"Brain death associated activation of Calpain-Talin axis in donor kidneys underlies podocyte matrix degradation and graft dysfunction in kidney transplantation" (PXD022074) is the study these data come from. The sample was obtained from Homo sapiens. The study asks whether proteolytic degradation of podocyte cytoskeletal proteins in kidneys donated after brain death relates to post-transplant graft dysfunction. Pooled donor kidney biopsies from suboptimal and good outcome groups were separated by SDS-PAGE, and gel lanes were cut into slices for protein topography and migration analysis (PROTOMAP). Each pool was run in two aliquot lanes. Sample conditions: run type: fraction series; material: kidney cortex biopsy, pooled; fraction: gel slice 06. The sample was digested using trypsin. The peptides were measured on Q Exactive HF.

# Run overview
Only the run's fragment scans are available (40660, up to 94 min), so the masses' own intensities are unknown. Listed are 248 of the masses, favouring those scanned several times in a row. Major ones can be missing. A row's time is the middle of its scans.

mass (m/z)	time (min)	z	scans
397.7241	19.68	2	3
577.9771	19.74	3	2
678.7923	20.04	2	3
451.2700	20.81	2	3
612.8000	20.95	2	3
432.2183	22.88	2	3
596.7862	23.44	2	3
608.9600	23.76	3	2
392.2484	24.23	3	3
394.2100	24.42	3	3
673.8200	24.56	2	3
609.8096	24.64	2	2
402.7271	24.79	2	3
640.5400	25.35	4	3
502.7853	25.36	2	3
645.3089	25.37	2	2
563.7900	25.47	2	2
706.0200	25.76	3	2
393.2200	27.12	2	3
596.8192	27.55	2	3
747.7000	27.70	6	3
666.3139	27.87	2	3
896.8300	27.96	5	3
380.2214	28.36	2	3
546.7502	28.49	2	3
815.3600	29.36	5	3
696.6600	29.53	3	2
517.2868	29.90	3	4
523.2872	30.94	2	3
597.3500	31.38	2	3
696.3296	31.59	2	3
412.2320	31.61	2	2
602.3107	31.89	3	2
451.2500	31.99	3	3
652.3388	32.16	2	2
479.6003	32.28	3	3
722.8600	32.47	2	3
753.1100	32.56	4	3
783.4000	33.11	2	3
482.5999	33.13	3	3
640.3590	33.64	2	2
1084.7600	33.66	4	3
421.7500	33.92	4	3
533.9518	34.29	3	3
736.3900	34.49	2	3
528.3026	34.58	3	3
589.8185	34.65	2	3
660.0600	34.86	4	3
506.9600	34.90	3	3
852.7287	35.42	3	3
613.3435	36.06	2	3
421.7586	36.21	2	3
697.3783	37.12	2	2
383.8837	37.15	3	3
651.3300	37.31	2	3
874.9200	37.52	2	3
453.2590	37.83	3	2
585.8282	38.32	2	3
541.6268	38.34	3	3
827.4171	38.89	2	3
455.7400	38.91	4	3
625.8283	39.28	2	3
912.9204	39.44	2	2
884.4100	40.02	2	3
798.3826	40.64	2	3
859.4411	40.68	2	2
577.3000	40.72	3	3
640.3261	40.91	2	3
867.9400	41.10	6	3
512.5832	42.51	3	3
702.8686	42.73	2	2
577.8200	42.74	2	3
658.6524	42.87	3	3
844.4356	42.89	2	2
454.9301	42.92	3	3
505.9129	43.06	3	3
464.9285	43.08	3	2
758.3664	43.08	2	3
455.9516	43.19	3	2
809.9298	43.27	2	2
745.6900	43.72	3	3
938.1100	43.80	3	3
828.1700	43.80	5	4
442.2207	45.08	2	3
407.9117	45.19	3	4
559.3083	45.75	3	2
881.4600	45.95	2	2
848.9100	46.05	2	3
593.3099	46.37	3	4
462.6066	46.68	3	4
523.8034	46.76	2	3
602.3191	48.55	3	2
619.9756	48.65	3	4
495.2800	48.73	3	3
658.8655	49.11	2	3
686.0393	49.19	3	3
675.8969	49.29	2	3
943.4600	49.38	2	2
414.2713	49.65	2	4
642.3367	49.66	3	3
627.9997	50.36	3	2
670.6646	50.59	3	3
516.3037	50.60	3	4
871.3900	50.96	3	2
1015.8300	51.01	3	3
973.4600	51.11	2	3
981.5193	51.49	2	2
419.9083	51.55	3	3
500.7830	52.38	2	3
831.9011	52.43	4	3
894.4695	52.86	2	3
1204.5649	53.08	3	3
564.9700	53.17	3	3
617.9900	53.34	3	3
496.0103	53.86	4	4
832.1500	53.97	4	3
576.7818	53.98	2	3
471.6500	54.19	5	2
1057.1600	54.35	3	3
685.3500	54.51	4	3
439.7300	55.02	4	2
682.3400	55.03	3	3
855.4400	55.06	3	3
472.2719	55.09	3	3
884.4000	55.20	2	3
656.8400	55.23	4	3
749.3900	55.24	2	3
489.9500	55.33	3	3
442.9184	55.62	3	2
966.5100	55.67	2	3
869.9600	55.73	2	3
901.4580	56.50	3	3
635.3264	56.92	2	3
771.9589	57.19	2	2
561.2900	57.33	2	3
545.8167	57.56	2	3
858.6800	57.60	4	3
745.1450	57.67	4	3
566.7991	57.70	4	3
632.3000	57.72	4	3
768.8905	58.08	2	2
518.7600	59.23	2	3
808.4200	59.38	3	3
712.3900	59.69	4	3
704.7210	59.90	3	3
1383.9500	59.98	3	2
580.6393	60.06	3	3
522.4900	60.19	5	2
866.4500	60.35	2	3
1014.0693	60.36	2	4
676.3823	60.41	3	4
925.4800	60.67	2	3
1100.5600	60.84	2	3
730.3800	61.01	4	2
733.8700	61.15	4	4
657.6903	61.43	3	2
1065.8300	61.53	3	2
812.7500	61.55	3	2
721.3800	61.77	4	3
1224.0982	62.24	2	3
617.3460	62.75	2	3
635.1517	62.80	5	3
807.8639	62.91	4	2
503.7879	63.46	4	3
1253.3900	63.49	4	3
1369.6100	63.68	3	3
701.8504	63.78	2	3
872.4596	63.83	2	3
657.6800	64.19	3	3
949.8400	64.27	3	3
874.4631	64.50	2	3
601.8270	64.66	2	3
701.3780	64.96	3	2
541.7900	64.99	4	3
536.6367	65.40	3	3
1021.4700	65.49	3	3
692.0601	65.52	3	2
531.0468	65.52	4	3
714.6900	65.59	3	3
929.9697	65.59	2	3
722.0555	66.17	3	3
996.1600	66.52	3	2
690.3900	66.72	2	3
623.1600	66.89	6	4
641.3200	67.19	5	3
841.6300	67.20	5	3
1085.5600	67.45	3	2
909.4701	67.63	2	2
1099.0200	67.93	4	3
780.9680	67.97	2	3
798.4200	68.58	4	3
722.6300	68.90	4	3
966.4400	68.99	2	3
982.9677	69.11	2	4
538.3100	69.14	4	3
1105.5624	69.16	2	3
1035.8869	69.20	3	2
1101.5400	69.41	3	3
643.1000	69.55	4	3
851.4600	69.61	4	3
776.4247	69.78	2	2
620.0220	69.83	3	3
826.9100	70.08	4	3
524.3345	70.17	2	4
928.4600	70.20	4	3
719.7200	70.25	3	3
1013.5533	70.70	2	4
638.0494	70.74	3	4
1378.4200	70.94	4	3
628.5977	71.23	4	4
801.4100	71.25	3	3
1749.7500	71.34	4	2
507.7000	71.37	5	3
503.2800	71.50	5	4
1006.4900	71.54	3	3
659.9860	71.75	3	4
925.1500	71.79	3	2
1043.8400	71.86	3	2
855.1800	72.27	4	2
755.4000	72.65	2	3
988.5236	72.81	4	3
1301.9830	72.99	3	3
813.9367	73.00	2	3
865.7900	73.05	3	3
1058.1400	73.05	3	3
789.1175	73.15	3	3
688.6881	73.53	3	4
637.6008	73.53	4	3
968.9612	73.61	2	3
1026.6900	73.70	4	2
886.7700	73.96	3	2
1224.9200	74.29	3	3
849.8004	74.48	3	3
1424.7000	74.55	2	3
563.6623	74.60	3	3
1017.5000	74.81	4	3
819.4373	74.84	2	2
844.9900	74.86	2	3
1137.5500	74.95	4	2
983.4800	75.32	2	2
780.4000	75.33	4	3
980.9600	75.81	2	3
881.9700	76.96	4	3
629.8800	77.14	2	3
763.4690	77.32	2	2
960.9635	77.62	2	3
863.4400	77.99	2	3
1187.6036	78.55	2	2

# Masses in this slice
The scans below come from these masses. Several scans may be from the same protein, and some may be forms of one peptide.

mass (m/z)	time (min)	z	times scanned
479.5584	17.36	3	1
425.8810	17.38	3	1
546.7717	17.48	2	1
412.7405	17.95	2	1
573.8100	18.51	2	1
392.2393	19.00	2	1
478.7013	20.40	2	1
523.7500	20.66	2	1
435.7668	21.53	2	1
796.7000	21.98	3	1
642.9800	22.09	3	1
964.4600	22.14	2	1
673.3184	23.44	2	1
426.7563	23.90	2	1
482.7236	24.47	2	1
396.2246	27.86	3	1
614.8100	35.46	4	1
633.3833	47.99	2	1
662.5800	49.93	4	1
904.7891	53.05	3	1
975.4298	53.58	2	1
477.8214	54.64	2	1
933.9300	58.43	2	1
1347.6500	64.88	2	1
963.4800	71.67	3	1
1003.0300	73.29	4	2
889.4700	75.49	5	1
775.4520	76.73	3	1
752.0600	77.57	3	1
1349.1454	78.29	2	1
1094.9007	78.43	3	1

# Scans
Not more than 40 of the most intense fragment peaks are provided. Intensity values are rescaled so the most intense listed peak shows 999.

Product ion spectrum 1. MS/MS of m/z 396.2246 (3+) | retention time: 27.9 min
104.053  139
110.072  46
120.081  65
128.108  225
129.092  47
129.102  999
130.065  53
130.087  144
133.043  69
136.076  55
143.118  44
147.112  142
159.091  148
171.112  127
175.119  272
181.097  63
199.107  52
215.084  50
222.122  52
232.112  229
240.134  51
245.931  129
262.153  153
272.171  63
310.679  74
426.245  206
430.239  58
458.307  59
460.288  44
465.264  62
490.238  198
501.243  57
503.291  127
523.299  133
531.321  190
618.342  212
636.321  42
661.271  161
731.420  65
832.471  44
Interpreted peaks:
immonium W: 159.091
y1: 175.119
b2-H2O: 240.134
y7++: 465.264
y3: 490.238
y4: 618.342
y5: 731.420
y6: 832.471
Shortlist:
* EKPTIKWER (0.99)
Source protein: Inactive tyrosine-protein kinase 7 (PTK7, Q13308)

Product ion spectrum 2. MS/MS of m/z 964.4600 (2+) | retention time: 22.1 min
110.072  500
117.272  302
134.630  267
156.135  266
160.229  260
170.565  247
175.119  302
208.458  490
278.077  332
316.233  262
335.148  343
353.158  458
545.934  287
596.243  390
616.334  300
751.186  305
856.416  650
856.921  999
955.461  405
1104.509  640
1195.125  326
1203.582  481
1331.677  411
Interpreted peaks:
immonium H: 110.072
y1: 175.119
b3-H2O: 335.148
b3: 353.158
b5: 596.243
y14++: 856.416
y14++ isotope: 856.921
p-NH3++: 955.461
y9: 1104.509
y10: 1203.582
y11: 1331.677
Shortlist:
* SQHNEKVEENSTLQQR with an M+1 precursor (0.90)
Source protein: Cingulin-like protein 1 (CGNL1, Q0VF96)

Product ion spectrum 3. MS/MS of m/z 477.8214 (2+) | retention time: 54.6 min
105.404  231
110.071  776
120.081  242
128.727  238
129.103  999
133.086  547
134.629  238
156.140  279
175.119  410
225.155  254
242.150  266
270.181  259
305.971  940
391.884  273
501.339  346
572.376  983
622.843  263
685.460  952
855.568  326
Interpreted peaks:
a2: 129.103
internal IQ: 242.150
b3: 270.181
y4: 501.339
y5: 572.376
y6: 685.460
y8: 855.568
Shortlist:
* VGILAIQLK (0.90)
Source protein: Trafficking protein particle complex subunit 11 (TRAPPC11, Q7Z392)

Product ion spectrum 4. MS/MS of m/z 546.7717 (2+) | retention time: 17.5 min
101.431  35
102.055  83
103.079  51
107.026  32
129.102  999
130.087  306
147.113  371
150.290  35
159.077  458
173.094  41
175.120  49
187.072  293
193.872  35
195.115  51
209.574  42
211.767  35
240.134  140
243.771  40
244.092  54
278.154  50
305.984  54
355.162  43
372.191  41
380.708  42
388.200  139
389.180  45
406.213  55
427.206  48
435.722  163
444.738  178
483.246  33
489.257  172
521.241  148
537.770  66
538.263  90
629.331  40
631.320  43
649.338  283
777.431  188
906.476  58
Interpreted peaks:
immonium E: 102.055
y1-H2O: 129.102
y1-NH3: 130.087
y1: 147.113
a2: 159.077
b2: 187.072
internal DQ: 244.092
y2: 278.154
internal KDQ: 372.191
y6-NH3++: 380.708
y3-H2O: 388.200
y3: 406.213
y7-H2O++: 444.738
y8++: 489.257
y4: 521.241
p-H2O++: 537.770
p-NH3++: 538.263
y5-H2O: 631.320
y5: 649.338
y6: 777.431
y7: 906.476
Shortlist:
* DAEKKDQMK (0.99)
Source protein: Protein flightless-1 homolog (FLII, Q13045)

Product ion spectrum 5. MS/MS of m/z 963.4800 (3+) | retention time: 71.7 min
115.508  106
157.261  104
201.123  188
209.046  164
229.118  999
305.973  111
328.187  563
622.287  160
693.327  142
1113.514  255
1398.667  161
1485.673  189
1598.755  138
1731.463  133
Interpreted peaks:
a2: 201.123
b2: 229.118
b3: 328.187
y11++: 693.327
Shortlist:
* DLVETLLHEMIHAYLFVTNN(deam)DKDR with an M+1 precursor (0.25)
* DLVETLLHEMIHAYLFVTN(deam)NDKDR with an M+1 precursor (0.25)
* DLVETLLHEMIHAYLFVTNNDKDR with an M+2 precursor (0.10)
The extra dalton could be deamidation or an isotope peak.
Source protein: DNA-dependent metalloprotease SPRTN (SPRTN, Q9H040), if the peptide is right

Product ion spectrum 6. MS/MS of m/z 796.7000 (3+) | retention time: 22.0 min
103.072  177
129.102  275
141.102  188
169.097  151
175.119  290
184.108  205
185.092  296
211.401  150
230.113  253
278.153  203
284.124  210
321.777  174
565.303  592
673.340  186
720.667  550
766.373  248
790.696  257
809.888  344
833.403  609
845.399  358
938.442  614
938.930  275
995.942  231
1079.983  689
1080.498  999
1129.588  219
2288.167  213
Interpreted peaks:
internal PA-CO: 141.102
internal PA: 169.097
y1: 175.119
b2: 230.113
internal PAD: 284.124
y11++: 565.303
y13++: 673.340
y15++: 766.373
p-H2O+++: 790.696
y16++: 809.888
y8: 833.403
y17++: 845.399
y19++: 938.442
y20++: 995.942
y22++: 1079.983
y11: 1129.588
Shortlist:
* QTPADGEASGESEPAKGSEEAKGR (0.90)
Source protein: Solute carrier family 12 member 2 (SLC12A2, P55011)

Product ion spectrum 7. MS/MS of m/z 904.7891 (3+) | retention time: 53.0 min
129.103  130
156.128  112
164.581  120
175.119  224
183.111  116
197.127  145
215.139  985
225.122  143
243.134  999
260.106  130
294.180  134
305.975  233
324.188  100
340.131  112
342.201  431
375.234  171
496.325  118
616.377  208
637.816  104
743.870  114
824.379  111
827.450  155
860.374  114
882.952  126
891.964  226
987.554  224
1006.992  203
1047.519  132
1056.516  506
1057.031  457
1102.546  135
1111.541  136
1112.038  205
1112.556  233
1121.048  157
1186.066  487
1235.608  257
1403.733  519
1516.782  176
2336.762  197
Interpreted peaks:
y1: 175.119
a2: 215.139
b2-H2O: 225.122
b2: 243.134
internal MQ: 260.106
b3-H2O: 324.188
b3: 342.201
y3: 375.234
y5: 616.377
y14++: 827.450
y15-H2O++: 882.952
y15++: 891.964
y8: 987.554
y17++: 1006.992
y18-H2O++: 1047.519
y18++: 1056.516
y19-H2O++: 1111.541
y19-NH3++: 1112.038
y20++: 1186.066
y21++: 1235.608
y12: 1403.733
Shortlist:
* ELVMQVDDEHLSLTDQKDQLSLR (0.99)
Source protein: Cingulin-like protein 1 (CGNL1, Q0VF96)

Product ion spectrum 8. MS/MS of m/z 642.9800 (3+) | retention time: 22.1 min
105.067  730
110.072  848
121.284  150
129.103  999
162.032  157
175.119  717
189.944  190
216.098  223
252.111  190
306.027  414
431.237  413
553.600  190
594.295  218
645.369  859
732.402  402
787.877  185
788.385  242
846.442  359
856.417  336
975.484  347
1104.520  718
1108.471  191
Interpreted peaks:
immonium H: 110.072
y1: 175.119
b2: 216.098
y3: 431.237
y5: 645.369
y6: 732.402
y13++: 787.877
y13++ isotope: 788.385
y7: 846.442
y14++: 856.417
y8: 975.484
y9: 1104.520
Shortlist:
* SQHNEKVEENSTLQQR (0.99)
Source protein: Cingulin-like protein 1 (CGNL1, Q0VF96)

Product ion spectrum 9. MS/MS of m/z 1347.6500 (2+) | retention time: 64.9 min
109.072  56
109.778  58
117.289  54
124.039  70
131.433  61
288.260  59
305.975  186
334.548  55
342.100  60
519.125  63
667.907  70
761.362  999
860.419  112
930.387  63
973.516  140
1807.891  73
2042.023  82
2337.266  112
Interpreted peaks:
y6: 761.362
y7: 860.419
y8: 973.516
Shortlist:
* LTNLEEFM(ox)AANNNLELVPESLC(cam)R with an M+1 precursor (0.40)
* LTN(deam)LEEFM(ox)AANNNLELVPESLC(cam)R (0.05)
The extra dalton could be deamidation or an isotope peak.
Source protein: Protein flightless-1 homolog (FLII, Q13045), if the peptide is right

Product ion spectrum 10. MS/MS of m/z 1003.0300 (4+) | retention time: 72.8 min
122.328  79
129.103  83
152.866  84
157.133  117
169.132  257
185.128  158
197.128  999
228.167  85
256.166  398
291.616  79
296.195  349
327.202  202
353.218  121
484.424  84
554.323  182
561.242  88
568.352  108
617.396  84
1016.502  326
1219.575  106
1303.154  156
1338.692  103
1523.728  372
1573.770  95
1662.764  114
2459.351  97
Interpreted peaks: none made
Shortlist: unknown

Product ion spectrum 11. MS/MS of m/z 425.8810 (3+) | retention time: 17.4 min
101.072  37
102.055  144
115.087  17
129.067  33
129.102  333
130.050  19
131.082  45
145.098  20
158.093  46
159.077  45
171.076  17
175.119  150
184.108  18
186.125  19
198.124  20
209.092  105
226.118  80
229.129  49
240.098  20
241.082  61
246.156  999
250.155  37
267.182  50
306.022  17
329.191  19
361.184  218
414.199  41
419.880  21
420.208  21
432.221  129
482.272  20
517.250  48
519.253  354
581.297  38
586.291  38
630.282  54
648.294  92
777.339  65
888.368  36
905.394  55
Interpreted peaks:
immonium Q: 101.072
immonium E: 102.055
internal SA-CO: 131.082
y1-NH3: 158.093
internal SA: 159.077
y1: 175.119
b3++: 186.125
b2-NH3: 226.118
y2-NH3: 229.129
y2: 246.156
b4++: 250.155
y3: 361.184
b7-NH3++: 414.199
p-H2O+++: 419.880
p-NH3+++: 420.208
y4: 432.221
b4-NH3: 482.272
y9++: 517.250
y5: 519.253
y10++: 581.297
y6-H2O: 630.282
y6: 648.294
y7: 777.339
y8-NH3: 888.368
y8: 905.394
Shortlist:
* NKKQEESADAR (0.99)
Source protein: Protein flightless-1 homolog (FLII, Q13045)

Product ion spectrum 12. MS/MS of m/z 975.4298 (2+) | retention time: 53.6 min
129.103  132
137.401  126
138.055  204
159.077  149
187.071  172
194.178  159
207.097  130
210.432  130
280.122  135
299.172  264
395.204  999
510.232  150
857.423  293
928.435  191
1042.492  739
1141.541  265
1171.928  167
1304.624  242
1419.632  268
Interpreted peaks:
a2: 159.077
b2: 187.071
y3: 395.204
y4: 510.232
y7: 857.423
y8: 928.435
y9: 1042.492
y11: 1304.624
y12: 1419.632
Shortlist:
* GEENTDYVNASFIDGYR (0.99)
Source protein: Receptor-type tyrosine-protein phosphatase alpha (PTPRA, P18433)

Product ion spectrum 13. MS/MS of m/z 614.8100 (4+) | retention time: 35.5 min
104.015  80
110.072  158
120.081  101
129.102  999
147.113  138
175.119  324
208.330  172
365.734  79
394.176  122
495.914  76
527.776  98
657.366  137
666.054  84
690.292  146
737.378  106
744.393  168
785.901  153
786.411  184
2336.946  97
Interpreted peaks:
y1: 175.119
b7++: 394.176
y5: 657.366
b6: 690.292
y15++: 737.378
y6: 744.393
y16++: 785.901
Shortlist:
* TDKTDEPVPGASSATAALSPQEKR (0.90)
Source protein: Tensin-1 (TNS1, Q9HBL0)

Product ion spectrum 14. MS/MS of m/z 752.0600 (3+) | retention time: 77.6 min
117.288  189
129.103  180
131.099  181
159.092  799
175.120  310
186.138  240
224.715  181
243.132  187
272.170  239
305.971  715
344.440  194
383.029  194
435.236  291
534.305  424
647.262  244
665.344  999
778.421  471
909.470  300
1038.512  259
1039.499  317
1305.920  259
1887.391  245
Interpreted peaks:
immonium W: 159.092
y1: 175.120
internal EI: 243.132
y2: 272.170
y3: 435.236
y4: 534.305
y5: 665.344
y7: 909.470
y8: 1038.512
Shortlist:
* AETKEIVSGWLEMLMVYPR with an M+2 precursor (0.90)
Source protein: Myosin phosphatase Rho-interacting protein (MPRIP, Q6WCQ1)

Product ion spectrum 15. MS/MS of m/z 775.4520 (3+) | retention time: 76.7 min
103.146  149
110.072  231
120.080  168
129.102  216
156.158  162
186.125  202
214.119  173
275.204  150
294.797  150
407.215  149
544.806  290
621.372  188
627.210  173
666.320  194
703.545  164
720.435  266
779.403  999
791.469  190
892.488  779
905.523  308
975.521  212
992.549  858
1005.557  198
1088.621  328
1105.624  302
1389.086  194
Interpreted peaks:
immonium H: 110.072
immonium F: 120.080
y1-H2O: 129.102
a2: 186.125
b2: 214.119
y2: 275.204
b10-H2O++: 544.806
y5: 621.372
b6: 666.320
y6: 720.435
b7: 779.403
y7: 791.469
b8: 892.488
y8: 905.523
y9-NH3: 975.521
y9: 992.549
b9: 1005.557
b10-H2O: 1088.621
y10: 1105.624
Shortlist:
* NVVHSEIIITLLSNAVAQFKK (0.99)
Source protein: Trafficking protein particle complex subunit 11 (TRAPPC11, Q7Z392)

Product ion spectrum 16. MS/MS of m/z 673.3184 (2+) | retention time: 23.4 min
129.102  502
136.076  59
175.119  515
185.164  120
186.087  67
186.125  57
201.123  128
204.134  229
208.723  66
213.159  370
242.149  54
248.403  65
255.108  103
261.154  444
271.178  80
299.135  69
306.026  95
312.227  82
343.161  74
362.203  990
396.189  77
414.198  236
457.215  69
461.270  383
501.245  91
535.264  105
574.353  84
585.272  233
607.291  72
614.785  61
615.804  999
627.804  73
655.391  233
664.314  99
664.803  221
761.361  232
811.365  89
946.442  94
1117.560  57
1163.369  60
Interpreted peaks:
y1: 175.119
b2-NH3: 255.108
y2-NH3: 271.178
b4: 457.215
y4: 535.264
b5: 585.272
y10-NH3++: 607.291
y10++: 615.804
y5: 664.314
p-NH3++: 664.803
y6: 761.361
b7: 811.365
y8: 946.442
Shortlist:
* DRQGQPESC(cam)LR (0.99)
Source protein: Solute carrier family 22 member 6 (SLC22A6, Q4U2R8)

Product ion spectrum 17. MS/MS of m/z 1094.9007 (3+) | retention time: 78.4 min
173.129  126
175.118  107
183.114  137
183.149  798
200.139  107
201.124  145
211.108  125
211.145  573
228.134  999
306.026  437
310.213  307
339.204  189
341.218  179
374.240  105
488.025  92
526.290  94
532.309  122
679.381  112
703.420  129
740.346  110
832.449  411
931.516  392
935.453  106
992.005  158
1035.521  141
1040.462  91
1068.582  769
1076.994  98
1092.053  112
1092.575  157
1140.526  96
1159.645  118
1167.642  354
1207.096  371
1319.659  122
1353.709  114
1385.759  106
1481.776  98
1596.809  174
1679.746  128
Interpreted peaks:
internal LS-CO: 173.129
y1: 175.118
internal LS-H2O: 183.114
a2: 200.139
internal LS: 201.124
b2-NH3: 211.108
b2: 228.134
b3: 341.218
y6: 703.420
b7-NH3: 740.346
y7: 832.449
y8: 931.516
y15++: 935.453
y16++: 992.005
y17++: 1035.521
y9: 1068.582
y18++: 1092.053
y10: 1167.642
y20++: 1207.096
y11: 1353.709
y12: 1481.776
y13: 1596.809
Shortlist:
* LNLSSNQITELSLC(cam)IDQWVHVETLNLSR (0.99)
Source protein: Protein flightless-1 homolog (FLII, Q13045)

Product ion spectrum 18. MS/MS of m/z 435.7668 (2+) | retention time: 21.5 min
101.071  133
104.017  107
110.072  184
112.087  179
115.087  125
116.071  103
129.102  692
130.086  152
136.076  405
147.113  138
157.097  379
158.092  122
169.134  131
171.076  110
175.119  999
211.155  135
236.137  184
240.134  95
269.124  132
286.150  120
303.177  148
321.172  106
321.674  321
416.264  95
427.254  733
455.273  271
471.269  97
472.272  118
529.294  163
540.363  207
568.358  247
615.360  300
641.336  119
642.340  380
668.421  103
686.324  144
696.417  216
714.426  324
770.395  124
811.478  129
Interpreted peaks:
immonium Q: 101.071
immonium R-NH3: 112.087
y1-NH3: 158.092
y1: 175.119
y2-NH3: 286.150
y2: 303.177
y3: 416.264
p-NH3++: 427.254
b4: 455.273
a5: 540.363
b5: 568.358
y5: 615.360
a6: 668.421
b6: 696.417
y6: 714.426
Shortlist:
* RVAQLQR (0.98)
Source protein: Cingulin-like protein 1 (CGNL1, Q0VF96)

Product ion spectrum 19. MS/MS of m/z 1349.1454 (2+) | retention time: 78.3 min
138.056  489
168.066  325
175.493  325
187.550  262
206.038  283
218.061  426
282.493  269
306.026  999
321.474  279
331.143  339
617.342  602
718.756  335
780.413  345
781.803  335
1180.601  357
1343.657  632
Interpreted peaks:
b2: 218.061
b3: 331.143
y5: 617.342
y6: 780.413
y10: 1180.601
y11: 1343.657
Shortlist:
* GC(cam)LAASFNC(cam)IFLYTGELYPTMIR (0.90)
Source protein: Solute carrier family 22 member 6 (SLC22A6, Q4U2R8)

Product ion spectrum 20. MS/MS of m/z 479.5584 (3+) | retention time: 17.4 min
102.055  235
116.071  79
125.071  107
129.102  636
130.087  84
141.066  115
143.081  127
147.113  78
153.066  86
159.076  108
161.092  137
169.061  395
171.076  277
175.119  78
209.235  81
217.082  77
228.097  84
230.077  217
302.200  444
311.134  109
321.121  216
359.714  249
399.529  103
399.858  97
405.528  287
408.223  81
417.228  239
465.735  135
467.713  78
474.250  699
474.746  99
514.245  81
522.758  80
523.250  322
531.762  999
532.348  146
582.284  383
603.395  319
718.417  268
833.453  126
Interpreted peaks:
a1: 102.055
y1-H2O: 129.102
y1-NH3: 130.087
y1: 147.113
a2: 159.076
b2-H2O: 169.061
internal TD: 217.082
internal DN: 230.077
y5++: 302.200
y6++: 359.714
y7-H2O++: 408.223
y7++: 417.228
y8-NH3++: 465.735
y8++: 474.250
y9-H2O++: 522.758
y9-NH3++: 523.250
y9++: 531.762
y4: 532.348
y10++: 582.284
y5: 603.395
y6: 718.417
y7: 833.453
Shortlist:
* EGSTDNDDATKRK (0.99)
Source protein: Cingulin-like protein 1 (CGNL1, Q0VF96)

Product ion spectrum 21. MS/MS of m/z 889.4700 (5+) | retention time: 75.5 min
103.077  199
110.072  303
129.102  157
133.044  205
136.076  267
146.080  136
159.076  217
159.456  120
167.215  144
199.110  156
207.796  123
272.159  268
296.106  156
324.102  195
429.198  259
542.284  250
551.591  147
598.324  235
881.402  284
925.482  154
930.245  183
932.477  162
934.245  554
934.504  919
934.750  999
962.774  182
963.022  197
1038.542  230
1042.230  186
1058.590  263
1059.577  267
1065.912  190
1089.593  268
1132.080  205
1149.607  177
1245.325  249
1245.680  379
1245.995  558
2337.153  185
Interpreted peaks:
immonium H: 110.072
immonium C(cam): 133.044
immonium Y: 136.076
b2: 159.076
b3: 272.159
y11++: 598.324
y19++: 1038.542
y10: 1058.590
y34+++: 1245.325
Shortlist:
* TGLC(cam)YLPEELAALQKLEHLSVSHNNLTTLHGELSSLPSLR with an M+2 precursor (0.35)
* TGLC(cam)YLPEELAALQKLEHLSVSHNN(deam)LTTLHGELSSLPSLR with an M+1 precursor (0.10)
* TGLC(cam)YLPEELAALQKLEHLSVSHN(deam)NLTTLHGELSSLPSLR with an M+1 precursor (0.10)
The extra dalton could be deamidation or an isotope peak.
Source protein: Protein flightless-1 homolog (FLII, Q13045), if the peptide is right

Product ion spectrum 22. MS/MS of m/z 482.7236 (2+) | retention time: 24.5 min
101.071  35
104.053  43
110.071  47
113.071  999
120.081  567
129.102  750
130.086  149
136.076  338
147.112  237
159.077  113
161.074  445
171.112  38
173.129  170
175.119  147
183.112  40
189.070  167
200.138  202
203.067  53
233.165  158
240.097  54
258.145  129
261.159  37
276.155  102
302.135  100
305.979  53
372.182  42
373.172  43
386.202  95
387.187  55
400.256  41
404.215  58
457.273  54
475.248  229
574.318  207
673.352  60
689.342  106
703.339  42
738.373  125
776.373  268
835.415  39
Interpreted peaks:
immonium Q: 101.071
immonium M: 104.053
y1-H2O: 129.102
y1-NH3: 130.086
y1: 147.112
a2: 161.074
b2: 189.070
y2-H2O: 258.145
y2: 276.155
internal SDV: 302.135
internal SDVA: 373.172
y3-H2O: 386.202
y3-NH3: 387.187
y3: 404.215
y4: 475.248
y5: 574.318
y6: 689.342
y7: 776.373
Shortlist:
* GMSDVAQEK (0.99)
Source protein: Protein flightless-1 homolog (FLII, Q13045)

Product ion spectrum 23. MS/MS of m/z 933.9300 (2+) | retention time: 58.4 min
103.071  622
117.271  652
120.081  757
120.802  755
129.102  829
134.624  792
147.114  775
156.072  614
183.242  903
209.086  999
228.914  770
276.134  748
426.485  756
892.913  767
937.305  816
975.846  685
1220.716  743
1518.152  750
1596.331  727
Interpreted peaks: none made
Shortlist: unknown

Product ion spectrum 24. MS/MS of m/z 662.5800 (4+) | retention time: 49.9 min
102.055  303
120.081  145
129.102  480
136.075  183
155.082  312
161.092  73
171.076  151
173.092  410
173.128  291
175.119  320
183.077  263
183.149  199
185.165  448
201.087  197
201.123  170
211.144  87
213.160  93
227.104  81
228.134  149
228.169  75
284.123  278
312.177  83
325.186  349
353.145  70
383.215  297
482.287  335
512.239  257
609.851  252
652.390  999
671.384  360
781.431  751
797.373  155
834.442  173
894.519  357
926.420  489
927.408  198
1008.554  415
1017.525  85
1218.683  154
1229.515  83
Interpreted peaks:
a1: 102.055
a2: 173.092
y1: 175.119
b2-H2O: 183.077
internal PL-CO: 183.149
internal LV-CO: 185.165
b2: 201.087
internal PL: 211.144
internal LV: 213.160
internal PE: 227.104
internal LN: 228.134
b3-H2O: 284.123
y2: 312.177
internal PLN: 325.186
y3: 383.215
y4: 482.287
y11++: 609.851
y6: 652.390
y7: 781.431
y8: 894.519
b9-H2O: 927.408
y9: 1008.554
y11: 1218.683
Shortlist:
* EATSDPSRTPEEEPLNLEGLVAHR (0.90)
Source protein: Tensin-1 (TNS1, Q9HBL0)

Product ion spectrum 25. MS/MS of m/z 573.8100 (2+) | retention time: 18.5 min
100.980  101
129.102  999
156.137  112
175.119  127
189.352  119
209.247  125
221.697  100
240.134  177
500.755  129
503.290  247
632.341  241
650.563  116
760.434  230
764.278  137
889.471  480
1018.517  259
Interpreted peaks:
y1: 175.119
b2-H2O: 240.134
y9-H2O++: 500.755
y5: 503.290
y6: 632.341
y7: 760.434
y8: 889.471
y9: 1018.517
Shortlist:
* KEEKEAVSAR (0.99)
Source protein: Cingulin-like protein 1 (CGNL1, Q0VF96)

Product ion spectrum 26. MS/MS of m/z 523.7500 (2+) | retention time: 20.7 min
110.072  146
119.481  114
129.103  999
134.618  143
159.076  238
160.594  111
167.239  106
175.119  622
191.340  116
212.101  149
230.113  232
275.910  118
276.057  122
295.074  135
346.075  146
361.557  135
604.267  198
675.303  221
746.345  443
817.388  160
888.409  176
Interpreted peaks:
b2: 159.076
y1: 175.119
b3-H2O: 212.101
b3: 230.113
y5: 604.267
y6: 675.303
y7: 746.345
y8: 817.388
y9: 888.409
Shortlist:
* SAAAAAADNER (0.90)
Source protein: Disabled homolog 2-interacting protein (DAB2IP, Q5VWQ8)

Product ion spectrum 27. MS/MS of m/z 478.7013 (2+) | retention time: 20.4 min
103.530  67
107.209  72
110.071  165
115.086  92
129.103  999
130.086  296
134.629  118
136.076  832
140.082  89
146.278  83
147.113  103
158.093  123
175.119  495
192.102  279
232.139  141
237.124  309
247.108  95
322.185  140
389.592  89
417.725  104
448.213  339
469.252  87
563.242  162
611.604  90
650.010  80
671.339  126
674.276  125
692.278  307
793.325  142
Interpreted peaks:
immonium Y: 136.076
y1-NH3: 158.093
y1: 175.119
y2: 232.139
a2: 237.124
b2-H2O: 247.108
y4: 448.213
y5: 563.242
y6-H2O: 674.276
y6: 692.278
y7: 793.325
Shortlist:
* YTEDSEGR (0.99)
Source protein: Inward rectifier potassium channel 16 (KCNJ16, Q9NPI9)

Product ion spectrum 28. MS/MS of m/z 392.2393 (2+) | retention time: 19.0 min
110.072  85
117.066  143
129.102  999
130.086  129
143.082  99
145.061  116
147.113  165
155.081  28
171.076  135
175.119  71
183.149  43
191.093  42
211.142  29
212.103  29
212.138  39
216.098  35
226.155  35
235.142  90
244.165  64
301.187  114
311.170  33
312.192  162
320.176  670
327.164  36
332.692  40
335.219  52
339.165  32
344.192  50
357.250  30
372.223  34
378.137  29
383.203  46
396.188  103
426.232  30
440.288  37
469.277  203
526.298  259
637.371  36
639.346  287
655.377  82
Interpreted peaks:
y1-H2O: 129.102
y1-NH3: 130.086
y1: 147.113
b2-H2O: 212.138
b5++: 235.142
b5: 469.277
b7: 637.371
y7: 655.377
Shortlist:
* KTPAAPAK (0.65)
* NPSKPIK (0.05)
Another sequence also explains some of the peaks.
Source protein: Gamma-aminobutyric acid receptor subunit alpha-3 (GABRA3, P34903), if the peptide is right

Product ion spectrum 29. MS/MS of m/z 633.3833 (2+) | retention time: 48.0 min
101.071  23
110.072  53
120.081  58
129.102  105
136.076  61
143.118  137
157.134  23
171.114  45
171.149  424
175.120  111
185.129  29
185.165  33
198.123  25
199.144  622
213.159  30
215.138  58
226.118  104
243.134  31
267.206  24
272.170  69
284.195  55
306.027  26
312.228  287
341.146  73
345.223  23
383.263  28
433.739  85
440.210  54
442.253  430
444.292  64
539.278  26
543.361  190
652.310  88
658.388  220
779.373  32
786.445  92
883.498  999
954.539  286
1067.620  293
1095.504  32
Interpreted peaks:
immonium Q: 101.071
internal VA-CO: 143.118
internal LA-CO: 157.134
internal VA: 171.114
a2: 171.149
y1: 175.120
internal LA: 185.129
internal VL-CO: 185.165
internal PQ-CO: 198.123
b2: 199.144
internal VL: 213.159
internal PQ: 226.118
internal VLA: 284.195
b3: 312.228
internal PQD: 341.146
y3: 345.223
b4: 383.263
y8-NH3++: 433.739
y8++: 442.253
y4: 444.292
y5: 543.361
y6: 658.388
y7: 786.445
y8: 883.498
y9: 954.539
y10: 1067.620
Shortlist:
* VVLAPQDVVVAR (0.99)
Source protein: Inactive tyrosine-protein kinase 7 (PTK7, Q13308)

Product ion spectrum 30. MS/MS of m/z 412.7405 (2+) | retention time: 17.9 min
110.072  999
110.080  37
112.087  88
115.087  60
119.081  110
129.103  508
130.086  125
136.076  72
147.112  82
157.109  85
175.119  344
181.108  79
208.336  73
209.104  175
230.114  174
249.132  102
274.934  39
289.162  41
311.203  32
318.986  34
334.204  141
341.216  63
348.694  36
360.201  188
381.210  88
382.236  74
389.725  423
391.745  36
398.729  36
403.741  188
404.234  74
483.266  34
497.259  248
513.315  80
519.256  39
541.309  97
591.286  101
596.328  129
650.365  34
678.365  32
Interpreted peaks: none made
Shortlist: none found

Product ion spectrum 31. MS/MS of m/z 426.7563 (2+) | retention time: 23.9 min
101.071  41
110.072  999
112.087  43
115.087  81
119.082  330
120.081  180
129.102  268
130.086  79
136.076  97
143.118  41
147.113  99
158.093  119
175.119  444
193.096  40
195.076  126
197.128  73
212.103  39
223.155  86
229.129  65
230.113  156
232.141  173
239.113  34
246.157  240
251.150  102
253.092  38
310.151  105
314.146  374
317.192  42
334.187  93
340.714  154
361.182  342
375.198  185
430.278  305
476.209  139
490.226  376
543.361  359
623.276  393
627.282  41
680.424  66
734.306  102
Interpreted peaks:
immonium H: 110.072
immonium R-NH3: 112.087
y1-NH3: 158.093
y1: 175.119
internal HL-CO: 223.155
y2-NH3: 229.129
internal TH: 239.113
y2: 246.157
internal HL: 251.150
b3: 310.151
y3: 317.192
y6++: 340.714
y4: 430.278
y5: 543.361
y6: 680.424
Shortlist:
* ATHLIAAR (0.99)
Source protein: RNA polymerase II subunit A C-terminal domain phosphatase (CTDP1, Q9Y5B0)

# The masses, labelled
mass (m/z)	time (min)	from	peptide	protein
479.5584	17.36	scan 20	EGSTDNDDATKRK	CGNL1
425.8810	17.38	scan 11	NKKQEESADAR	FLII
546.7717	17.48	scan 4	DAEKKDQMK	FLII
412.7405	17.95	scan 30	no label	-
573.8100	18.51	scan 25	KEEKEAVSAR	CGNL1
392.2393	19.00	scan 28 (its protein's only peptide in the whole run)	KTPAAPAK (uncertain)	GABRA3, if the peptide is right (rests on one peptide)
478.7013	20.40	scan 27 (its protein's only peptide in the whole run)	YTEDSEGR	KCNJ16 (rests on one peptide)
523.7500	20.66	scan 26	SAAAAAADNER	DAB2IP
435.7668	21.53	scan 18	RVAQLQR	CGNL1
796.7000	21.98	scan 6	QTPADGEASGESEPAKGSEEAKGR	SLC12A2
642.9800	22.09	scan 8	SQHNEKVEENSTLQQR	CGNL1
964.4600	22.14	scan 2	SQHNEKVEENSTLQQR with an M+1 precursor	CGNL1
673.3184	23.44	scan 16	DRQGQPESC(cam)LR	SLC22A6
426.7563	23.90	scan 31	ATHLIAAR	CTDP1
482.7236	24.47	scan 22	GMSDVAQEK	FLII
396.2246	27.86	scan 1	EKPTIKWER	PTK7
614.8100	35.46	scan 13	TDKTDEPVPGASSATAALSPQEKR	TNS1
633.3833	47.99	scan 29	VVLAPQDVVVAR	PTK7
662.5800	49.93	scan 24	EATSDPSRTPEEEPLNLEGLVAHR	TNS1
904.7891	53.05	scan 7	ELVMQVDDEHLSLTDQKDQLSLR	CGNL1
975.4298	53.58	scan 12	GEENTDYVNASFIDGYR	PTPRA
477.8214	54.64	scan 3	VGILAIQLK	TRAPPC11
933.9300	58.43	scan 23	no label	-
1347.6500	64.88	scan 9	LTNLEEFM(ox)AANNNLELVPESLC(cam)R with an M+1 precursor (only a guess)	FLII, if the peptide is right
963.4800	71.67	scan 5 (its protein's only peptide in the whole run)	DLVETLLHEMIHAYLFVTNN(deam)DKDR with an M+1 precursor (only a guess)	SPRTN, if the peptide is right (rests on one peptide)
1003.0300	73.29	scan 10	no label	-
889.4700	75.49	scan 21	TGLC(cam)YLPEELAALQKLEHLSVSHNNLTTLHGELSSLPSLR with an M+2 precursor (only a guess)	FLII, if the peptide is right
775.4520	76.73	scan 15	NVVHSEIIITLLSNAVAQFKK	TRAPPC11
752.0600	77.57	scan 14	AETKEIVSGWLEMLMVYPR with an M+2 precursor	MPRIP
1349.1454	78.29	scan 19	GC(cam)LAASFNC(cam)IFLYTGELYPTMIR	SLC22A6
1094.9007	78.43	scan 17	LNLSSNQITELSLC(cam)IDQWVHVETLNLSR	FLII

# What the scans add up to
- Scans 1 and 29: 2 peptides of Inactive tyrosine-protein kinase 7 (PTK7, Q13308). These scans cover residues 227-238 and 530-538 of its 1070 residues.
- Scans 2, 7, 8, 18, 20 and 25: 5 peptides of Cingulin-like protein 1 (CGNL1, Q0VF96). These scans cover residues 565-577, 656-671, 844-850, 885-894 and 1185-1207 of its 1302 residues.
- Scans 3 and 15: 2 peptides of Trafficking protein particle complex subunit 11 (TRAPPC11, Q7Z392). These scans cover residues 414-422 and 425-445 of its 1133 residues.
- Scans 4, 11, 17 and 22: 4 peptides of Protein flightless-1 homolog (FLII, Q13045). These scans cover residues 251-278, 448-467 and 866-874 of its 1269 residues. Scans 9 and 21 may belong here too.
- Scans 13 and 24: 2 peptides of Tensin-1 (TNS1, Q9HBL0). These scans cover residues 540-563 and 977-1000 of its 1839 residues.
- Scans 16 and 19: 2 peptides of Solute carrier family 22 member 6 (SLC22A6, Q4U2R8). These scans cover residues 70-80 and 432-454 of its 563 residues.